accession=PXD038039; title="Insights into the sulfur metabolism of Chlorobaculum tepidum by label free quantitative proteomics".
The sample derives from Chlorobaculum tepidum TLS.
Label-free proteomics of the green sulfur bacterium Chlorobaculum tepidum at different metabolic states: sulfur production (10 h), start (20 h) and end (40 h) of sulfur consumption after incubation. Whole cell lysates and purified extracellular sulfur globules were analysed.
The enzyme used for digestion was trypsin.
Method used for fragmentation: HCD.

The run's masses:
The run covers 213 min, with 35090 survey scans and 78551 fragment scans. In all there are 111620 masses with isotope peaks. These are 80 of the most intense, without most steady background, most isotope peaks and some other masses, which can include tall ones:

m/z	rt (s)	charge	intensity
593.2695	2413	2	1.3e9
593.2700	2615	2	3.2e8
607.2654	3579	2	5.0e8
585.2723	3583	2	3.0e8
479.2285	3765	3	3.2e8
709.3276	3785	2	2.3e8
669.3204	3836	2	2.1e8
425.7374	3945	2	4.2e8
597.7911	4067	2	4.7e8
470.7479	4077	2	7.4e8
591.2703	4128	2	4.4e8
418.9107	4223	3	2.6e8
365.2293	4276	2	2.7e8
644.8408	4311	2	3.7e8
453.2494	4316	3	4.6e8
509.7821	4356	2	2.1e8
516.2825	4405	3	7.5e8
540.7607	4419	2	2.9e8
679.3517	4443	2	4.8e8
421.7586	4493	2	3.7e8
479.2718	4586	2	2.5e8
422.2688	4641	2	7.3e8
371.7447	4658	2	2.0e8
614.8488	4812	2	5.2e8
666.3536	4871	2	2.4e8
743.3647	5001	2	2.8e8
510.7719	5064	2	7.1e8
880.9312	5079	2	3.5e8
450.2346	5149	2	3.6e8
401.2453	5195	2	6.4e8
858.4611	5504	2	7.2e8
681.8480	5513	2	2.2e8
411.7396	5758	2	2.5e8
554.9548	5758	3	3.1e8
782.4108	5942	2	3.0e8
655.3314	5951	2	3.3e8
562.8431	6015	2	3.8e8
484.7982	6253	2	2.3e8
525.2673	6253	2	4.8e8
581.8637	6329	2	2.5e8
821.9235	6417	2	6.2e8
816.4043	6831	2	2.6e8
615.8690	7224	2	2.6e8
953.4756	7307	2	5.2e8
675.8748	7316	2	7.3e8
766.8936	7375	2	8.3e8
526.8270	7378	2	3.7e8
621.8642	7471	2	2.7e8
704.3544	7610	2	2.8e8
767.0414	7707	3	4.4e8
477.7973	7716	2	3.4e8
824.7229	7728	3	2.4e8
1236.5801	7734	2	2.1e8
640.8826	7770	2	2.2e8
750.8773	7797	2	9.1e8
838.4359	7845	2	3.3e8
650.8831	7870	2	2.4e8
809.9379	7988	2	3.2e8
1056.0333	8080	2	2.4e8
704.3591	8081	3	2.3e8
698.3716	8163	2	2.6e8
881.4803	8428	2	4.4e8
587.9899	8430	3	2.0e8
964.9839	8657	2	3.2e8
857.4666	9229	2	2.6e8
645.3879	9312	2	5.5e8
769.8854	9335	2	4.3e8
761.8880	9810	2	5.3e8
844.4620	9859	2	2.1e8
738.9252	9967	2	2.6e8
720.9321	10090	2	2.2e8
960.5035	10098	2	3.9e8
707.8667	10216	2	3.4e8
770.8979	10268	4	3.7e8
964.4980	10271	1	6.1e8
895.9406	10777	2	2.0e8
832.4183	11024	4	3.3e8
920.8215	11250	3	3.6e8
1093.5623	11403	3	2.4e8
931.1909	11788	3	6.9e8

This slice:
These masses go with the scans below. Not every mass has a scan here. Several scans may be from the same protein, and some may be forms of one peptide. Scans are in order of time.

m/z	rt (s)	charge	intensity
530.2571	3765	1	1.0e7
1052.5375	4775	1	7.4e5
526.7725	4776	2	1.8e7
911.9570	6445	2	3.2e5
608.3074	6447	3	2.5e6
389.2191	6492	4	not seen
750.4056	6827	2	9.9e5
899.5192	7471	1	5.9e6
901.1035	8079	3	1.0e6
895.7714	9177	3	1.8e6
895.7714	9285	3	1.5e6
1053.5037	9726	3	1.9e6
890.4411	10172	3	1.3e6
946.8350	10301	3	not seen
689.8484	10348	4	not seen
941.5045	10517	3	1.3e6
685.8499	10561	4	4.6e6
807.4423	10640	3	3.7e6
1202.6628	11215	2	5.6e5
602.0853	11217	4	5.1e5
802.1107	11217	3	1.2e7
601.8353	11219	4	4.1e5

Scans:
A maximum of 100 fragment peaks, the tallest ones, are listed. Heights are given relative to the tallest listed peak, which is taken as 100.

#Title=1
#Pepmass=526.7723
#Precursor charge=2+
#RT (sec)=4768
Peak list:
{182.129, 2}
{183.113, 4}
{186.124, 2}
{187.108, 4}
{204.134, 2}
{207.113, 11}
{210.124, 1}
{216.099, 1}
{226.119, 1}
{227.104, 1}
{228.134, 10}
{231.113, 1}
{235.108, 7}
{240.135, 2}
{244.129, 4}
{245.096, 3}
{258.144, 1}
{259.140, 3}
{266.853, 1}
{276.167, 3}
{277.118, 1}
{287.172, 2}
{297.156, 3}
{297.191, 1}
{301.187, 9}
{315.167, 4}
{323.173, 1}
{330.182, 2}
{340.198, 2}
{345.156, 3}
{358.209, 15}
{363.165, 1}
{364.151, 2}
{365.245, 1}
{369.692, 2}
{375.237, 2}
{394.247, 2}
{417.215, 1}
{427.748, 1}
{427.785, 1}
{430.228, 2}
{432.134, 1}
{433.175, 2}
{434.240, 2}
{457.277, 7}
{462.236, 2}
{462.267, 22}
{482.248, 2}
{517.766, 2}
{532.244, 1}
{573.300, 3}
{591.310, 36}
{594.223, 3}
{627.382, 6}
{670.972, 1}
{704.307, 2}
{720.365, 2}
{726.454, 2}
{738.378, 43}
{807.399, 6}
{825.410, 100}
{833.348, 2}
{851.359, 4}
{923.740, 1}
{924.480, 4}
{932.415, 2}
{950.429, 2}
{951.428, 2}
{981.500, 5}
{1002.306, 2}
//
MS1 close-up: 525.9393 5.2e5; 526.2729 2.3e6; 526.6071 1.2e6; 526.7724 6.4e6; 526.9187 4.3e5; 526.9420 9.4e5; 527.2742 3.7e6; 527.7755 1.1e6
Labelled peaks: y2 +TR = 276.167, y3 +V = 375.237, y4 +S = 462.267, y5 +E = 591.310, y6 +F = 738.378, y6 2+ = 369.692, y7 +S = 825.410, y8 +V = 924.480, y9 +G = 981.500, b3 +AGV = 228.134, b4 +S = 315.167, b5 +F = 462.236, y2-NH3 = 259.140, y3-NH3 = 358.209, y5-H2O = 573.300, y6-H2O = 720.365, y7-H2O = 807.399, y9-H2O 2+ = 482.248, b3-H2O = 210.124, b4-H2O = 297.156, a4 = 287.172, a5 = 434.240, precursor-H2O 2+ = 517.766, internal VS = 187.108, internal SF-CO = 207.113, internal GVS-H2O = 226.119, internal SF = 235.108, internal GVS = 244.129, internal FE = 277.118, internal SFE = 364.151
Proposed peptide: AGVSFESVTR (confident, 99%)
Likely co-fragmented peptide: EKPM[+15.9949]YGEVVAVGPGK [z=3] - y2 = 204.134, b2 = 258.144, y3 = 301.187, y5 = 457.277, y7 = 627.382, y8 = 726.454, b7 = 851.359, b8 = 950.429

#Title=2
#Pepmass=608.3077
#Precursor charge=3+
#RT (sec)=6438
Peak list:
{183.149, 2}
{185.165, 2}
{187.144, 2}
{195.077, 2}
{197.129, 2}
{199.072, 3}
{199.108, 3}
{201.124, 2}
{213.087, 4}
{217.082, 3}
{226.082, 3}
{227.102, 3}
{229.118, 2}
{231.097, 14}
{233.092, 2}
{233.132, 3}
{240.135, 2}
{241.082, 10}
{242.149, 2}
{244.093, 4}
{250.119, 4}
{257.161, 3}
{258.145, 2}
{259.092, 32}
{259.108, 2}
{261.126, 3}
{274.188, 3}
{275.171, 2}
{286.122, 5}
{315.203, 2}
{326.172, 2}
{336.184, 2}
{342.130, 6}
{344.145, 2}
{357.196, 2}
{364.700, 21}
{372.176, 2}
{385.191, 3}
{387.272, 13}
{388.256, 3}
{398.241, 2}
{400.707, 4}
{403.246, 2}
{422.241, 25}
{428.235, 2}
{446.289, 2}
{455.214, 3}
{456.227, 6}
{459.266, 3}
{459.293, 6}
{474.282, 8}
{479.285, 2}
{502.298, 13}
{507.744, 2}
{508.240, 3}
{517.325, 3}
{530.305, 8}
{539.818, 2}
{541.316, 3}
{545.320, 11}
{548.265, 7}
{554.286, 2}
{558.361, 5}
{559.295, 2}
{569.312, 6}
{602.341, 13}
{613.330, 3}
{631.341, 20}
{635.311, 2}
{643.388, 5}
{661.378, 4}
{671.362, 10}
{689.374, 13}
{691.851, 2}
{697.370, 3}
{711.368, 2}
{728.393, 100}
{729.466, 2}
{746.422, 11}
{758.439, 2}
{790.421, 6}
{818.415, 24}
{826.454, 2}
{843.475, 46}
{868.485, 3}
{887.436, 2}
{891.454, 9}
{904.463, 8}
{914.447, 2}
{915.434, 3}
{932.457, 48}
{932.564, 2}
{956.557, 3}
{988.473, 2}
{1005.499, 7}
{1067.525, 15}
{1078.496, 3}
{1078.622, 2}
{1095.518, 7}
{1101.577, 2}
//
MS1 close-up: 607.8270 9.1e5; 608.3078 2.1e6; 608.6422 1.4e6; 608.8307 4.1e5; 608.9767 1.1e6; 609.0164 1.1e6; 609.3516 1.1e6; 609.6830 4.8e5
Labelled peaks: y2 +VR = 274.188, y3 +I = 387.272, y4 +D = 502.298, y5 +E = 631.341, y6 +P = 728.393, y6 2+ = 364.700, y7 +Y = 891.454, y8 +N = 1005.499, b3 +RVF = 403.246, b4 +A = 474.282, b5 +A = 545.320, b6 +G = 602.341, b7 +S = 689.374, b8 +E = 818.415, b9 +N = 932.457, b10 +Y = 1095.518, b10 2+ = 548.265, y2-NH3 = 257.161, y5-H2O = 613.330, y6-NH3 = 711.368, y8-NH3 = 988.473, b7-H2O = 671.362, b7-H2O 2+ = 336.184, b8-H2O 2+ = 400.707, b9-H2O = 914.447, b9-NH3 = 915.434, b10-NH3 = 1078.496, a4 = 446.289, a5 = 517.325, a7 = 661.378, a8 = 790.421, a9 = 904.463, a10 = 1067.525, internal SE-H2O = 199.072, internal PE-CO = 199.108, internal DI-CO = 201.124, internal SE = 217.082, internal EN-H2O = 226.082, internal PE = 227.102, internal DI = 229.118, internal EN = 244.093, internal PED = 342.130, internal PEDI = 455.214, internal PEDIV = 554.286
Proposed peptide: RVFAAGSENYPEDIVR (confident, 99%)

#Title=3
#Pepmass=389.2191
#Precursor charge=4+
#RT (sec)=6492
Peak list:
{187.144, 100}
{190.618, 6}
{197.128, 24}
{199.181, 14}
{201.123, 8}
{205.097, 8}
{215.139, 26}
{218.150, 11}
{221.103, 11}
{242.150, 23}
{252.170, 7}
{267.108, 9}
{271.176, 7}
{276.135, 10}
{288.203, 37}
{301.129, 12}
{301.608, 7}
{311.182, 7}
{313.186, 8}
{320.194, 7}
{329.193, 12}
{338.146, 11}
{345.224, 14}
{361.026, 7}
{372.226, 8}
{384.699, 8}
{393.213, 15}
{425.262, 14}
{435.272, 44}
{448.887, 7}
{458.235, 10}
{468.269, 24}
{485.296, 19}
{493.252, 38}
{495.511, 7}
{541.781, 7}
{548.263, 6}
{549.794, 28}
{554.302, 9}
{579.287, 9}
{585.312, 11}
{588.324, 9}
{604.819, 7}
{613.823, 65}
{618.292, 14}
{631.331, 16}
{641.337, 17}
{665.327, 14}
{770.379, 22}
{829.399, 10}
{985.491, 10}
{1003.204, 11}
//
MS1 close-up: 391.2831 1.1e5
Labelled peaks: y4 = 485.296, y6 2+ +HY = 393.213, y8 +AE = 985.491, y8 2+ = 493.252, y9 2+ +I = 549.794, y10 2+ +A = 585.312, y11 2+ +G = 613.823, b2 +LT = 215.139, y4-NH3 = 468.269, y5-NH3 = 631.331, y6-NH3 2+ = 384.699, y11-H2O 2+ = 604.819, b2-H2O = 197.128, a2 = 187.144, internal LGA = 242.150, internal EH = 267.108, internal HY = 301.129, internal PGR = 311.182, internal GAIA = 313.186, internal AEH = 338.146
Proposed peptide: LTLGAIAEHYPGRR (confident, 99%)

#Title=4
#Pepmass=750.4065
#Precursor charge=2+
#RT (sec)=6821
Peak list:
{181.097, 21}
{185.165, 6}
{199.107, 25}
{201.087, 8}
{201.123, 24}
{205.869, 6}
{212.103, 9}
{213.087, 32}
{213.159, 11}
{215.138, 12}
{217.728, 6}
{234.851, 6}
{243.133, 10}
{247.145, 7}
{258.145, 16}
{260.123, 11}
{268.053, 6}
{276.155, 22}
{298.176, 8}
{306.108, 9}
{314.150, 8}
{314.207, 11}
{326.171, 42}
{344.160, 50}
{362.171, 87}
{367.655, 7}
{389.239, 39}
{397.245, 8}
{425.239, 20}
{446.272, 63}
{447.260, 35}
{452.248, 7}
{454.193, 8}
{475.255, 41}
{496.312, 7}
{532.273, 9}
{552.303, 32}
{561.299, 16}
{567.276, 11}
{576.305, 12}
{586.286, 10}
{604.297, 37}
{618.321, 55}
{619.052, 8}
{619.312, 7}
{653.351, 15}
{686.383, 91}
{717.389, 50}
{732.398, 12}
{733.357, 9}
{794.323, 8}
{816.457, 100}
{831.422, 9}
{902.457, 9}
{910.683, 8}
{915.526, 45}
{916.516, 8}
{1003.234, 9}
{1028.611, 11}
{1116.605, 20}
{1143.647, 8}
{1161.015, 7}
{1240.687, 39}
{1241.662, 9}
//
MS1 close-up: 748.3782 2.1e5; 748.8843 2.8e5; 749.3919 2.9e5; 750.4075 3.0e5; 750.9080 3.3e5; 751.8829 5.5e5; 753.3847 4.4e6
Labelled peaks: y4 = 446.272, y5 +N[+0.9840] = 561.299, y6 +G = 618.321, y7 +V = 717.389, y8 +V = 816.457, y9 +V = 915.526, y10 +L = 1028.611, y11 +D = 1143.647, y12 +P = 1240.687, b3 +SAT = 260.123, b5-H2O = 454.193, b6-H2O = 567.276, internal PDL = 326.171, internal PDLV = 425.239
Proposed peptide: SATPDLVVVGN[+0.9840]AISR (confident, 98%)

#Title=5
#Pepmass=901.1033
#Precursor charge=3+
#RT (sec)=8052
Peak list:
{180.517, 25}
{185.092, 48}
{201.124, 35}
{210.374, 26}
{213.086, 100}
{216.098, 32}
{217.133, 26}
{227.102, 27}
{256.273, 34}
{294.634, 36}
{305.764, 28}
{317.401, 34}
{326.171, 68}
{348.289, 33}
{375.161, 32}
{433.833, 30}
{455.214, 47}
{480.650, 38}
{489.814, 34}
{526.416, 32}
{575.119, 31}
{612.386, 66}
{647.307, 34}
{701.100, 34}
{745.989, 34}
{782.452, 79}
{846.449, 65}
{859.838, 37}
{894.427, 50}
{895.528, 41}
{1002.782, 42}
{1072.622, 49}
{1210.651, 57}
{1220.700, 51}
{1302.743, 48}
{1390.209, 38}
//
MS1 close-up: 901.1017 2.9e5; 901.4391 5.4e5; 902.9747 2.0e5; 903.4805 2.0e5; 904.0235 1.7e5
Labelled peaks: y5 = 612.386, y7 +SM[+15.9949] = 846.449, y9 +LI = 1072.622, y7-CH4SO = 782.452
Proposed peptide: GNPDLEYALDQHM[+15.9949]ELISM[+15.9949]PQLVR (possible, 60%)

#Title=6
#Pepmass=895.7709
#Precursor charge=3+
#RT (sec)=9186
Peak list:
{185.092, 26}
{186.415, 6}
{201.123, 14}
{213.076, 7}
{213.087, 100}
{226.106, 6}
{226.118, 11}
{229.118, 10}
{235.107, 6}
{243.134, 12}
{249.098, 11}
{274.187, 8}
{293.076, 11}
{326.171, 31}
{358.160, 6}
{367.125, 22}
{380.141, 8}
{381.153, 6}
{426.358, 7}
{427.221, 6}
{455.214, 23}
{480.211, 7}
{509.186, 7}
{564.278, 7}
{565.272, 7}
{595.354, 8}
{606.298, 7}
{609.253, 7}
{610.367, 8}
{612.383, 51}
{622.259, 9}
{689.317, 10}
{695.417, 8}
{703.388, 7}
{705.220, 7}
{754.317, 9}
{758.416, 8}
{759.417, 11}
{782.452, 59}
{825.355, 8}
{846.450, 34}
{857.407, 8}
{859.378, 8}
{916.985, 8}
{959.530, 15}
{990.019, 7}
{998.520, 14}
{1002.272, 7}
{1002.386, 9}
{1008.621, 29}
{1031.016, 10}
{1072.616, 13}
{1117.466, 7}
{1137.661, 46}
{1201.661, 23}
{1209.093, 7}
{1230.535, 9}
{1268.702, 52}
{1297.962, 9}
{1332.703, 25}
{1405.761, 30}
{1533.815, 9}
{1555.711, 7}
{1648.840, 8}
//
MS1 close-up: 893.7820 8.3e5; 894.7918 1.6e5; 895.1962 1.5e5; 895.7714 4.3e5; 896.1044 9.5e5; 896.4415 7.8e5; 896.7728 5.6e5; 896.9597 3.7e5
Labelled peaks: y2 +VR = 274.187, y5 +PQL = 612.383, y6 +M[+15.9949] = 759.417, y7 +S = 846.450, y8 +I = 959.530, y9 +L = 1072.616, y10 +E = 1201.661, y11 +M = 1332.703, y20 2+ = 1209.093, y5-NH3 = 595.354, y6-CH4SO = 695.417, y7-CH4SO = 782.452, y9-CH4SO = 1008.621, y10-CH4SO = 1137.661, y11-CH4SO = 1268.702, y12-CH4SO = 1405.761, y13-CH4SO = 1533.815, y14-CH4SO = 1648.840, b4-NH3 = 367.125, b5-NH3 = 480.211, b6-NH3 = 609.253, internal PDL = 326.171, internal DLE = 358.160, internal DQH = 381.153, internal PDLE = 455.214, internal PDLEYA = 689.317
Proposed peptide: GNPDLEYALDQHMELISM[+15.9949]PQLVR (probable, 90%)

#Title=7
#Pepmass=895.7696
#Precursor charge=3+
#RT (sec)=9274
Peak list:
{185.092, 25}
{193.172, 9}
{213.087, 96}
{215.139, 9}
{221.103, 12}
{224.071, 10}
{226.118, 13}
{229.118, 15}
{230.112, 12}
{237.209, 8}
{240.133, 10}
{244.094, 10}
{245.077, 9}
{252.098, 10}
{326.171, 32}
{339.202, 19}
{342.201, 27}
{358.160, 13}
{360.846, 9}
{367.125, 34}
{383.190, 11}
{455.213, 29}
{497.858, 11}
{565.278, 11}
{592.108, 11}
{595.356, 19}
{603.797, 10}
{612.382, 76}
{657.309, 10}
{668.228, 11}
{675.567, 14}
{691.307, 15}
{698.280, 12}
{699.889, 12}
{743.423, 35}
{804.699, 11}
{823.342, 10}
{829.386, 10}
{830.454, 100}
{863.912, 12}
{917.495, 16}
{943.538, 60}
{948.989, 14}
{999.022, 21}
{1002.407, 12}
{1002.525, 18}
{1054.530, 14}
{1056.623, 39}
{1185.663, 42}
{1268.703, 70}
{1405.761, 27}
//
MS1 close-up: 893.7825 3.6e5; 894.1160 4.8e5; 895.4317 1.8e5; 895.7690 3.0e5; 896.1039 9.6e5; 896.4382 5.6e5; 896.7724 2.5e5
Labelled peaks: y5 = 612.382, y6 +M = 743.423, y7 +S = 830.454, y8 +I = 943.538, y9 +L = 1056.623, y10 +E = 1185.663, y16 2+ = 948.989, y5-NH3 = 595.356, y11-CH4SO = 1268.703, y12-CH4SO = 1405.761, b3-NH3 = 252.098, b4-NH3 = 367.125, internal PDL = 326.171, internal PQL = 339.202, internal DLE = 358.160, internal PDLE = 455.213
Proposed peptide: GNPDLEYALDQHM[+15.9949]ELISMPQLVR (probable, 90%)

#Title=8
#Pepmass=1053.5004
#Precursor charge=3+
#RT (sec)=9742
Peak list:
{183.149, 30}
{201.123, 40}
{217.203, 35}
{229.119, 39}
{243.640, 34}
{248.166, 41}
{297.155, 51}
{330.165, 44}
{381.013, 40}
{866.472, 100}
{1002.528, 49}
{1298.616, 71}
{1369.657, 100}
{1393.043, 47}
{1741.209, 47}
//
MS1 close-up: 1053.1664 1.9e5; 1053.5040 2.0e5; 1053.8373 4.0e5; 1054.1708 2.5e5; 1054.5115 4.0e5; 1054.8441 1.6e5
Labelled peaks: y8 = 866.472, y12 = 1298.616, y13 +A = 1369.657, b2 +VE = 229.119, b3 +T = 330.165, a2 = 201.123
Proposed peptide: VETFGLNGNAEWTAADIATDTDGTSFTVVR (possible, 60%)

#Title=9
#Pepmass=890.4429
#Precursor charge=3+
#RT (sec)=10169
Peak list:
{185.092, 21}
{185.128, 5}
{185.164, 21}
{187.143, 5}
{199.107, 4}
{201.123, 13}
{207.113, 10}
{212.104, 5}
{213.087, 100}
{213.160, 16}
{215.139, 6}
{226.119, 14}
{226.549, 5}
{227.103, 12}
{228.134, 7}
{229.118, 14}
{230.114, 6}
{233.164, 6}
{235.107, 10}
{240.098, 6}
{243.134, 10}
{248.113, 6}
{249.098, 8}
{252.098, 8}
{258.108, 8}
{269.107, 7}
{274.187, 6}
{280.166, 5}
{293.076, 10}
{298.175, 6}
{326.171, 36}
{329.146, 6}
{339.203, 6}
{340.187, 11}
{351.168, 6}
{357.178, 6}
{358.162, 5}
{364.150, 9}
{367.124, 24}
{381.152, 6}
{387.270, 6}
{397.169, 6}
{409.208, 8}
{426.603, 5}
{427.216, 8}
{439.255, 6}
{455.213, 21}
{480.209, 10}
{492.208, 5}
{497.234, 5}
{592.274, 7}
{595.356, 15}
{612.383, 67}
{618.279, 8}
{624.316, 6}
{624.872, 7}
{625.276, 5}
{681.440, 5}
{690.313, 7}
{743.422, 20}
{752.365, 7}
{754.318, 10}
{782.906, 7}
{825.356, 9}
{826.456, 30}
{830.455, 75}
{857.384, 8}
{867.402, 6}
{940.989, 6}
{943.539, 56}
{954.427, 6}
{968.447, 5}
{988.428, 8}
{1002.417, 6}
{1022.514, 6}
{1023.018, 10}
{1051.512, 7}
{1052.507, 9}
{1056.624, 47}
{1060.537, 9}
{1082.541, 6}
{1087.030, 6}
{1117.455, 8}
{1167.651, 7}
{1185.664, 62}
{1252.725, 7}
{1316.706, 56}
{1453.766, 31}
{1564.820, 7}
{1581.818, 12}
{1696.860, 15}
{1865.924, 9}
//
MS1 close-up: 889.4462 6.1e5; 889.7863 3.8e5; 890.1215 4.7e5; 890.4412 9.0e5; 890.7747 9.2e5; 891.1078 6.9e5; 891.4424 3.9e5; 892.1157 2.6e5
Against scan 7, the neutral mass is about 15.98 Da lighter. Shared peaks include that scan's y5, y6, y7, y8, y9 and y10. Moved by the same mass, divided by the ion's charge: scan 7's y16 2+ to 940.989.
Labelled peaks: y2 +VR = 274.187, y3 +L = 387.270, y5 +PQ = 612.383, y6 +M = 743.422, y7 +S = 830.455, y8 +I = 943.539, y9 +L = 1056.624, y10 +E = 1185.664, y11 +M = 1316.706, y12 +H = 1453.766, y13 +Q = 1581.818, y14 +D = 1696.860, y16 2+ +AL = 940.989, y17 2+ +Y = 1022.514, b5 = 497.234, y5-NH3 = 595.356, y10-H2O = 1167.651, y13-NH3 2+ = 782.906, b3-NH3 = 252.098, b4-NH3 = 367.124, b5-NH3 = 480.209, internal PD-CO = 185.092, internal AL = 185.128, internal LV-CO = 185.164, internal IS = 201.123, internal YA-CO = 207.113, internal NP = 212.104, internal PD = 213.087, internal LV = 213.160, internal LE-CO = 215.139, internal PQ = 226.119, internal DL = 229.118, internal YA = 235.107, internal LE = 243.134, internal HM = 269.107, internal PDL = 326.171, internal PQL = 339.203, internal LDQ = 357.178, internal DLE = 358.162, internal EYA = 364.150, internal DQH = 381.152, internal PDLE = 455.213, internal PDLEY = 618.279, y17 2+ 13C = 1023.018
Proposed peptide: GNPDLEYALDQHMELISMPQLVR (confident, 99%)

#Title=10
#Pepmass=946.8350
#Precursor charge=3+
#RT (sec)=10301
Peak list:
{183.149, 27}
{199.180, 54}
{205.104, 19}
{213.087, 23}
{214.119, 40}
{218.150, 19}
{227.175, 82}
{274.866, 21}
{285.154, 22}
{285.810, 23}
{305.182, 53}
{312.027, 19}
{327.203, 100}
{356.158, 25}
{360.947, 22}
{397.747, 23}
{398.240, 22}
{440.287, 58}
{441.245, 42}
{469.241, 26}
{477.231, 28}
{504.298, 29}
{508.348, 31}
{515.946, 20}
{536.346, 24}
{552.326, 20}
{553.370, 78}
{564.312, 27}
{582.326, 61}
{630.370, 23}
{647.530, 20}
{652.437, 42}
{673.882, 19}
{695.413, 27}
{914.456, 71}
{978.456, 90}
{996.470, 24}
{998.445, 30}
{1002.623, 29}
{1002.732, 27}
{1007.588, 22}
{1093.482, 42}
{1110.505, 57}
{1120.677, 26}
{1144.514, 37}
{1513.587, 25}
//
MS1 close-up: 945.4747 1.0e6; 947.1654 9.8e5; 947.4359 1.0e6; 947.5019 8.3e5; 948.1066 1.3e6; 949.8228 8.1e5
Labelled peaks: y2 +AK = 218.150, y3 +S = 305.182, y9 = 978.456, y10 +D = 1093.482, b2 +LL = 227.175, b4 +VN = 440.287, b5 +L = 553.370, b6 +V = 652.437, b10 = 1007.588, b11 +L = 1120.677, y9-CH4SO = 914.456, y11-CH4SO = 1144.514, b5-NH3 = 536.346, a2 = 199.180, internal NGL = 285.154, internal LVN = 327.203, internal PSNG = 356.158, internal NGLL = 398.240, internal PSNGL = 469.241, internal PSNGLL = 582.326
Proposed peptide: LLVNLVPSNGLLIVNADDPNSM[+15.9949]EVSAK (probable, 90%)
Likely co-fragmented peptide: KLYDFVDDNPLVEM[+15.9949]FGSDYVNDTK [z=3] - y4 = 477.231, b8 = 996.470, y9 = 998.445, b9 = 1110.505

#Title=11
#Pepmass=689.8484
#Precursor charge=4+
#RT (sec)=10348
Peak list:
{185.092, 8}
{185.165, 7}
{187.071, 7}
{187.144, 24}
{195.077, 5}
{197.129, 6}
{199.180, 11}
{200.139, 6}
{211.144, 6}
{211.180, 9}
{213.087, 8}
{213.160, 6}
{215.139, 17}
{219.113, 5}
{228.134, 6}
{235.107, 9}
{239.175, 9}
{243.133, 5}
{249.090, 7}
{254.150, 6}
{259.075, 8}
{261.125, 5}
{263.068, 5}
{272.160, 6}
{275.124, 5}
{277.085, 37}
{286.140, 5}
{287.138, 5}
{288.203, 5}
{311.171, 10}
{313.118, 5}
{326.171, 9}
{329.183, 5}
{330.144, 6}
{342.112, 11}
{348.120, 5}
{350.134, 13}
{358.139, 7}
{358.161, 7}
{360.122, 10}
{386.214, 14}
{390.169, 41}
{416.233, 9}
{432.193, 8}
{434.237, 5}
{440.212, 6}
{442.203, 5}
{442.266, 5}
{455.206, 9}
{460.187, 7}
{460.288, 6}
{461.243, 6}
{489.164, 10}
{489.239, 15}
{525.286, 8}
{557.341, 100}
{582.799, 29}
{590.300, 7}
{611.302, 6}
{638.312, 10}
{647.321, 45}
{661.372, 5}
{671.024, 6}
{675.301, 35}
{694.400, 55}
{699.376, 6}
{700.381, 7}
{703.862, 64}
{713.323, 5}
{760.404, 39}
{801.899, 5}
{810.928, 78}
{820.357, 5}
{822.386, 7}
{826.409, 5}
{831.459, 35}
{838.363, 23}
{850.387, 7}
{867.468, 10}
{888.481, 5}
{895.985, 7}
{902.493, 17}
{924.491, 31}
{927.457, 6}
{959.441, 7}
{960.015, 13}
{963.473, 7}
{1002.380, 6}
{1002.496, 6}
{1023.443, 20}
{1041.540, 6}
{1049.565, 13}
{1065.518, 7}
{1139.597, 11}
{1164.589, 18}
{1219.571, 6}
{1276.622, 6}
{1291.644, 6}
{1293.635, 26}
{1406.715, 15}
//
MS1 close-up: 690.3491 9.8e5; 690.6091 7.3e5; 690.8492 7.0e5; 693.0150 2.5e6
Labelled peaks: y2 +IR = 288.203, y4 +TA = 460.288, y5 +P = 557.341, y6 +H = 694.400, y7 +H = 831.459, y7 2+ = 416.233, y8 +A = 902.493, y9 +F = 1049.565, y9 2+ = 525.286, y10 +D = 1164.589, y10 2+ = 582.799, y11 +E = 1293.635, y11 2+ = 647.321, y12 +I = 1406.715, y12 2+ = 703.862, y13 2+ +L = 760.404, y14 2+ +T = 810.928, y15 2+ +I = 867.468, y16 2+ +G = 895.985, y17 2+ +G = 924.491, y18 2+ +A = 960.015, y19 2+ +Y = 1041.540, b2 +M[+15.9949]E = 277.085, b3 +L = 390.169, b4 +V = 489.239, b6 +GE = 675.301, b7 +Y = 838.363, b10 +AGG = 1023.443, b24 2+ = 1291.644, y11-H2O 2+ = 638.312, b2-CH4SO = 213.087, b2-H2O = 259.075, b3-CH4SO = 326.171, b6-CH4SO = 611.302, b7-H2O = 820.357, b10-CH4SO = 959.441, b12-H2O = 1219.571, a2 = 249.090, a4 = 461.243, internal LV-CO = 185.165, internal GE = 187.071, internal IT-CO = 187.144, internal IT-H2O = 197.129, internal LV = 213.160, internal IT = 215.139, internal FA = 219.113, internal GGI = 228.134, internal YA = 235.107, internal EL = 243.133, internal GIT-H2O = 254.150, internal GIT = 272.160, internal HH = 275.124, internal VGE = 286.140, internal GGIT = 329.183, internal GEY = 350.134, internal IED = 358.161
Proposed peptide: M[+15.9949]ELVGEYAGGITLIEDFAHHPTAIR (confident, 99%)

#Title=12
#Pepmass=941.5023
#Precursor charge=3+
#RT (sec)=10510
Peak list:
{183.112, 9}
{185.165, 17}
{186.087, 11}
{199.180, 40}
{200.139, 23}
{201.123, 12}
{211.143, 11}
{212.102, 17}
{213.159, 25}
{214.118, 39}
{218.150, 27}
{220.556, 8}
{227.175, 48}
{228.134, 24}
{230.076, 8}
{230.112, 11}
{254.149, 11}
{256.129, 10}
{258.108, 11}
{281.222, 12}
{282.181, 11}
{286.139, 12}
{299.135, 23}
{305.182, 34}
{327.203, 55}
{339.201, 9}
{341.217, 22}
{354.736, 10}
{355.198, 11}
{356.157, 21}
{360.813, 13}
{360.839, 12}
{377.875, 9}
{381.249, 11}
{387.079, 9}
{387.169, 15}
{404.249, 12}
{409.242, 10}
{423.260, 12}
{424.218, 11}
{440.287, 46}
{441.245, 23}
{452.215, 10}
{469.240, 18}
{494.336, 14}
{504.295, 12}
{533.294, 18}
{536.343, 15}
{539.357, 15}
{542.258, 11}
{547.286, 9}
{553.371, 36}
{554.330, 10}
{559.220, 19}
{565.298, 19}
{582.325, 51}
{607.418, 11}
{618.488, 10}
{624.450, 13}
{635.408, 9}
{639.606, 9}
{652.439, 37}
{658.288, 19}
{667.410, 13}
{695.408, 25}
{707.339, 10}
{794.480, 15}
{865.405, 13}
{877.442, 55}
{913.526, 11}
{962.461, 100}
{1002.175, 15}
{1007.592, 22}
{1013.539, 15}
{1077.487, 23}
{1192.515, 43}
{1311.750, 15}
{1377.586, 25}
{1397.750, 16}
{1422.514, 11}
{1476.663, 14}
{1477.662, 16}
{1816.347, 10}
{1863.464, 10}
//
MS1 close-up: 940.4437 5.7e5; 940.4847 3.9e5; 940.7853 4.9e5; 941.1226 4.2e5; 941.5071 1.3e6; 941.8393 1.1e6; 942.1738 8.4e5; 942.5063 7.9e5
Against scan 10, this peptide measures about 16.00 Da lighter. Recurring here: that scan's b2, b4, b5, b6, b10, y2 and y3. Moved by the same mass: that scan's y9 to 962.461, y10 to 1077.487.
Labelled peaks: y2 +AK = 218.150, y3 +S = 305.182, y4 +V = 404.249, y5 +E = 533.294, y8 +NSM = 865.405, y9 +P = 962.461, y10 +D = 1077.487, y11 +D = 1192.515, y13 +NA = 1377.586, y14 +V = 1476.663, b2 +LL = 227.175, b4 +VN = 440.287, b5 +L = 553.371, b6 +V = 652.439, b10 = 1007.592, y2-H2O = 200.139, y2-NH3 = 201.123, b4-NH3 = 423.260, b5-NH3 = 536.343, b6-NH3 = 635.408, a2 = 199.180, internal PSN = 299.135, internal LVN = 327.203, internal PSNG = 356.157, internal PSNGL = 469.240, internal PNSME = 559.220, internal PSNGLL = 582.325, internal PNSMEV = 658.288, y14 13C = 1477.662
Proposed peptide: LLVNLVPSNGLLIVNADDPNSMEVSAK (confident, 99%)

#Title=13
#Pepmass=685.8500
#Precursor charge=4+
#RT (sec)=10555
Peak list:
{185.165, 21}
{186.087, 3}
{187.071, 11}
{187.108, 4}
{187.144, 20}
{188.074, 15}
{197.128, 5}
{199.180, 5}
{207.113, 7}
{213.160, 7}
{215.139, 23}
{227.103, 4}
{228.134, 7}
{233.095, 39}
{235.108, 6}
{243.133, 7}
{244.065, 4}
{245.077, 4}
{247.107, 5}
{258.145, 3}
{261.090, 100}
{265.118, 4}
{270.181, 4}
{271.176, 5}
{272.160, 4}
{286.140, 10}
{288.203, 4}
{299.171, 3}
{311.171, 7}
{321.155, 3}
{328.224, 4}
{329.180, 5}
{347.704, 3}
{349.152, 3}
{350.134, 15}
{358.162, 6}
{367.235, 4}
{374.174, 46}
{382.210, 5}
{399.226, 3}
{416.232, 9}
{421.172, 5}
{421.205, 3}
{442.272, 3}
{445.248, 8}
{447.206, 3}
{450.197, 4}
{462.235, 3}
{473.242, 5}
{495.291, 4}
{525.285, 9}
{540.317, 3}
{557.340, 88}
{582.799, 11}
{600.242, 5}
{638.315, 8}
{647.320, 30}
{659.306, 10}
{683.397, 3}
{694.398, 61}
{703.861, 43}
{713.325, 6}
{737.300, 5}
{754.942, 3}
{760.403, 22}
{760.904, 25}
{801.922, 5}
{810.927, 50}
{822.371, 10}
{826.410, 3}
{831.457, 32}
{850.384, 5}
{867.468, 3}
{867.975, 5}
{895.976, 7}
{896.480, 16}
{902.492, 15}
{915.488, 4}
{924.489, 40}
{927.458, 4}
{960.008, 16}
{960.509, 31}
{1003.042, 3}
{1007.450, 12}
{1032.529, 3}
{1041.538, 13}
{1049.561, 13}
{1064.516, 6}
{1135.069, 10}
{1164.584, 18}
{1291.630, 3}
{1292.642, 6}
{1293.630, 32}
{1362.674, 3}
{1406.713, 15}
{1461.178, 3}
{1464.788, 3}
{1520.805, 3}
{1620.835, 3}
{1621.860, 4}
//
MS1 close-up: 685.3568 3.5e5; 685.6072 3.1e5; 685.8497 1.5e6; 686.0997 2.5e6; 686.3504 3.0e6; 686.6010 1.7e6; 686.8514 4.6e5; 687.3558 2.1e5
Compared with scan 11, the neutral mass is about 15.99 Da lighter. Recurring here: that scan's y12 2+, y13 2+, y14 2+, y15 2+, y16 2+, y17 2+, y18 2+ and y19 2+. Shifted by that mass: scan 11's b2 to 261.090, b3 to 374.174, b4 to 473.242, b6 to 659.306, b7 to 822.371.
Labelled peaks: y2 +IR = 288.203, y5 +PTA = 557.340, y6 +H = 694.398, y6 2+ = 347.704, y7 +H = 831.457, y7 2+ = 416.232, y8 +A = 902.492, y9 +F = 1049.561, y9 2+ = 525.285, y10 +D = 1164.584, y10 2+ = 582.799, y11 +E = 1293.630, y11 2+ = 647.320, y12 +I = 1406.713, y12 2+ = 703.861, y13 2+ +L = 760.403, y14 +T = 1620.835, y14 2+ = 810.927, y15 2+ +I = 867.468, y16 2+ +G = 895.976, y17 2+ +G = 924.489, y18 2+ +A = 960.008, y19 2+ +Y = 1041.538, b2 +ME = 261.090, b3 +L = 374.174, b4 +V = 473.242, b6 +GE = 659.306, b7 +Y = 822.371, b10 +AGG = 1007.450, y2-NH3 = 271.176, y4-H2O = 442.272, y5-NH3 = 540.317, y9-NH3 = 1032.529, y11-H2O 2+ = 638.315, y14-H2O 2+ = 801.922, y17-H2O 2+ = 915.488, a2 = 233.095, a4 = 445.248, internal LV-CO = 185.165, internal AGG = 186.087, internal GE = 187.071, internal IT-CO = 187.144, internal IT-H2O = 197.128, internal YA-CO = 207.113, internal LV = 213.160, internal IT = 215.139, internal GGI = 228.134, internal YA = 235.108, internal EL = 243.133, internal ED = 245.077, internal LVG = 270.181, internal GIT = 272.160, internal VGE = 286.140, internal AGGI = 299.171, internal ITL = 328.224, internal GGIT = 329.180, internal YAGG = 349.152, internal GEY = 350.134, internal IED = 358.162, internal ELVG = 399.226, internal GEYA = 421.172, y13 2+ 13C = 760.904, y15 2+ 13C = 867.975, y18 2+ 13C = 960.509
Proposed peptide: MELVGEYAGGITLIEDFAHHPTAIR (confident, 99%)

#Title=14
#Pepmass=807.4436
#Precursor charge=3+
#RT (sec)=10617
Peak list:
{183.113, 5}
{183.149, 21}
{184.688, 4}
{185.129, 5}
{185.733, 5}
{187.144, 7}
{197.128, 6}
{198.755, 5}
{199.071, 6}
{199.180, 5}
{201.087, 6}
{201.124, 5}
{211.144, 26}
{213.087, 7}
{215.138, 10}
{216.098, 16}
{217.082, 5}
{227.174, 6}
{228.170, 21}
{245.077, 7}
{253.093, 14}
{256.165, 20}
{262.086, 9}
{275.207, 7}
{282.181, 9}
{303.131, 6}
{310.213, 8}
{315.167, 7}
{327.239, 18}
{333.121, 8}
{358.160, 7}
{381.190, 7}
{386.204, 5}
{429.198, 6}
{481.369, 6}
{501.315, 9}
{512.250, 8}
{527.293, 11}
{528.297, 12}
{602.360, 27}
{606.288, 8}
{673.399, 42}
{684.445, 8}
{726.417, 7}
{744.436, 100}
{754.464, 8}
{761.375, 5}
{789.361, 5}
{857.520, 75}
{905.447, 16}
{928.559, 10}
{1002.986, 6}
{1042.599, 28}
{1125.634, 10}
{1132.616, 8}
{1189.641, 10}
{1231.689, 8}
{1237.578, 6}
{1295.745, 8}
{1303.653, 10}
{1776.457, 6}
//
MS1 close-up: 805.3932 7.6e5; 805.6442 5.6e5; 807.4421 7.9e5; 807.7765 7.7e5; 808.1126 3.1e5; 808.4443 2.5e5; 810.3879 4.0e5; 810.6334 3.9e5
Labelled peaks: y5 = 501.315, y6 +T = 602.360, y7 +A = 673.399, y8 +A = 744.436, y9 +L = 857.520, y10 +A = 928.559, y11 +N = 1042.599, y12 +M[+15.9949] = 1189.641, b2 +VK = 228.170, b3 +V = 327.239, b6 +PLF = 684.445, b10 = 1132.616, b11 +V = 1231.689, y12-CH4SO = 1125.634, b2-NH3 = 211.144, b3-NH3 = 310.213, internal AL = 185.129, internal VP = 197.128, internal ALA = 256.165, internal M[+15.9949]N = 262.086, internal AATA = 315.167, internal M[+15.9949]NA = 333.121
Proposed peptide: VKVPLFGNYNVM[+15.9949]NALAATAAAIR (confident, 99%)

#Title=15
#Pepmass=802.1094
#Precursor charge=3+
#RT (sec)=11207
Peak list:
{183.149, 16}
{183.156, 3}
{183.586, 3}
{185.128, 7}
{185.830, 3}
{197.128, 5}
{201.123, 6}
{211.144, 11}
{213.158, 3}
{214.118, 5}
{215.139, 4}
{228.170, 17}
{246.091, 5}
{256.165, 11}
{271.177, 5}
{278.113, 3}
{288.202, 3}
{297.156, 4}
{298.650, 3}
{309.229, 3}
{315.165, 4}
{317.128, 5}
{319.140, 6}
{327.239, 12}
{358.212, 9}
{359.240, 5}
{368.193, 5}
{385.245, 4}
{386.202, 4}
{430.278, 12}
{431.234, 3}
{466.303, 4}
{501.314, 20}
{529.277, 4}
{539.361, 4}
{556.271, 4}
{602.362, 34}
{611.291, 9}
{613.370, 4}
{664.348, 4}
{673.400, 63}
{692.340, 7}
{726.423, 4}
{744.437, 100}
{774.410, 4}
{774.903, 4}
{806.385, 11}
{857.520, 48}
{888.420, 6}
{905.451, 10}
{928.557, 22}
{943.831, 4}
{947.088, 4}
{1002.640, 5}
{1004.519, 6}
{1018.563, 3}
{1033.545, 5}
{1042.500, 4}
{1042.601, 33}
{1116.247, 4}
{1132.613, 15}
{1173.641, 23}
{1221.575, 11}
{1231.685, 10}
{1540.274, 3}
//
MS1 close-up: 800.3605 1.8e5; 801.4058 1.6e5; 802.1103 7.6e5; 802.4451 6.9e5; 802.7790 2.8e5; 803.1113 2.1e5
Relative to scan 14, this peptide measures about 16.00 Da lighter. Shared peaks include that scan's b11, y5, y6, y7, y8, y9, y10 and y11. Shifted by that mass: that scan's y12 to 1173.641.
Labelled peaks: y2 +IR = 288.202, y3 +A = 359.240, y4 +A = 430.278, y5 +A = 501.314, y6 +T = 602.362, y7 +A = 673.400, y8 +A = 744.437, y9 +L = 857.520, y10 +A = 928.557, y11 +N = 1042.601, y12 +M = 1173.641, b2 +VK = 228.170, b3 +V = 327.239, b9 = 1018.563, b10 +N = 1132.613, b11 +V = 1231.685, b14 2+ +MNA = 774.410, y2-NH3 = 271.177, y8-H2O = 726.423, b2-NH3 = 211.144, b3-H2O = 309.229, internal AL = 185.128, internal VP = 197.128, internal NV = 214.118, internal MN = 246.091, internal ALA = 256.165, internal NY = 278.113, internal AATA = 315.165, internal MNA = 317.128, internal FGN = 319.140, internal PLF = 358.212, internal PLFGN = 529.277, internal PLFGNY = 692.340
Proposed peptide: VKVPLFGNYNVMNALAATAAAIR (confident, 99%)

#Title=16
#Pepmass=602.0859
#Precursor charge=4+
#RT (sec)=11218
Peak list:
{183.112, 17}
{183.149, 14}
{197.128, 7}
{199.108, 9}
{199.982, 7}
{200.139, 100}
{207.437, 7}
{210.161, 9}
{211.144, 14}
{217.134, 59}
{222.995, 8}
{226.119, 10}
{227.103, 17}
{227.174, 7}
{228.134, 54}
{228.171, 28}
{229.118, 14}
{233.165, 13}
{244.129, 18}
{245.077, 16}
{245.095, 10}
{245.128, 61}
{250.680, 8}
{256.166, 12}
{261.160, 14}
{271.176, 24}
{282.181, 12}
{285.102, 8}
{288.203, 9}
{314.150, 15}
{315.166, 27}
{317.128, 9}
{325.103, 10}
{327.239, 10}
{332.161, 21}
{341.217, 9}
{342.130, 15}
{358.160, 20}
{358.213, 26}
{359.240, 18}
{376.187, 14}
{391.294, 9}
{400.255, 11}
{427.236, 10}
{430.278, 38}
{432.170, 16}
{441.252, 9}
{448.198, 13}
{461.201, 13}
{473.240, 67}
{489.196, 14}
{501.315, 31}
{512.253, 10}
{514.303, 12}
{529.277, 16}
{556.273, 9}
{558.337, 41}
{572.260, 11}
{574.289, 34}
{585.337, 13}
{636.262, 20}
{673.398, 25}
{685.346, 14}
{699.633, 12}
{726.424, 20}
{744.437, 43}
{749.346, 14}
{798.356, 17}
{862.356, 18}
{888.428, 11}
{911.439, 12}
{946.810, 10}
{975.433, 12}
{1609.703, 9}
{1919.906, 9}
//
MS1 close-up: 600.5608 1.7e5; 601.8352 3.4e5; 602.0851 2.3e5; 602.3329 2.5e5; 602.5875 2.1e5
Labelled peaks: y2 +IR = 288.203, y3 +A = 359.240, y4 +A = 430.278, y5 +A = 501.315, y7 +AT = 673.398, y8 +A = 744.437, b2 +VK = 228.171, b3 +V = 327.239, y2-NH3 = 271.176, y6-NH3 = 585.337, y8-H2O = 726.424, b2-H2O = 210.161, b2-NH3 = 211.144, internal AAT-H2O = 226.119, internal AAT = 244.129, internal ALA = 256.166, internal AATA = 315.166, internal MNA = 317.128, internal PLF = 358.213, internal PLFGN = 529.277
Proposed peptide: VKVPLFGNYNVMNALAATAAAIR via the M+1 peak (probable, 90%)

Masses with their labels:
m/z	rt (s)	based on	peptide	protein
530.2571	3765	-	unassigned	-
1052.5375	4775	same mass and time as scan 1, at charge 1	AGVSFESVTR	mpl
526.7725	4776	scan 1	AGVSFESVTR	mpl
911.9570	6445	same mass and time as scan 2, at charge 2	RVFAAGSENYPEDIVR	mpl
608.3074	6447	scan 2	RVFAAGSENYPEDIVR	mpl
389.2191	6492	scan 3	LTLGAIAEHYPGRR	mpl
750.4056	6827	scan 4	SATPDLVVVGN[+0.9840]AISR	mpl
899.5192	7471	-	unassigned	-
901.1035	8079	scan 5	GNPDLEYALDQHM[+15.9949]ELISM[+15.9949]PQLVR (uncertain)	mpl, if the peptide is right
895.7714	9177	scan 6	GNPDLEYALDQHMELISM[+15.9949]PQLVR	mpl
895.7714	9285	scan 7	GNPDLEYALDQHM[+15.9949]ELISMPQLVR	mpl
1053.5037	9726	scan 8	VETFGLNGNAEWTAADIATDTDGTSFTVVR (uncertain)	mpl, if the peptide is right
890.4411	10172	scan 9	GNPDLEYALDQHMELISMPQLVR	mpl
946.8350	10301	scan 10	LLVNLVPSNGLLIVNADDPNSM[+15.9949]EVSAK	mpl
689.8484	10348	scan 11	M[+15.9949]ELVGEYAGGITLIEDFAHHPTAIR	mpl
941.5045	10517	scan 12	LLVNLVPSNGLLIVNADDPNSMEVSAK	mpl
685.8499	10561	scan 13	MELVGEYAGGITLIEDFAHHPTAIR	mpl
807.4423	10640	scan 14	VKVPLFGNYNVM[+15.9949]NALAATAAAIR	mpl
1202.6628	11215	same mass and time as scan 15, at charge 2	VKVPLFGNYNVMNALAATAAAIR	mpl
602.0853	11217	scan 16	VKVPLFGNYNVMNALAATAAAIR via the M+1 peak	mpl
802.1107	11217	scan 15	VKVPLFGNYNVMNALAATAAAIR	mpl
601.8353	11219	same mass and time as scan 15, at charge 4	VKVPLFGNYNVMNALAATAAAIR	mpl

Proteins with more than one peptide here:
- Scans 1, 2, 3, 4, 6, 7, 9, 10, 11, 12, 13, 14, 15 and 16: 8 peptides of UDP-N-acetylmuramate:L-alanyl-gamma-D-glutamyl-meso-diaminopimelate ligase (mpl, Q8KCE3). These scans cover residues 61-98, 211-237, 279-311, 323-361 and 424-439 of its 474 residues. Scans 5 and 8 may belong here too.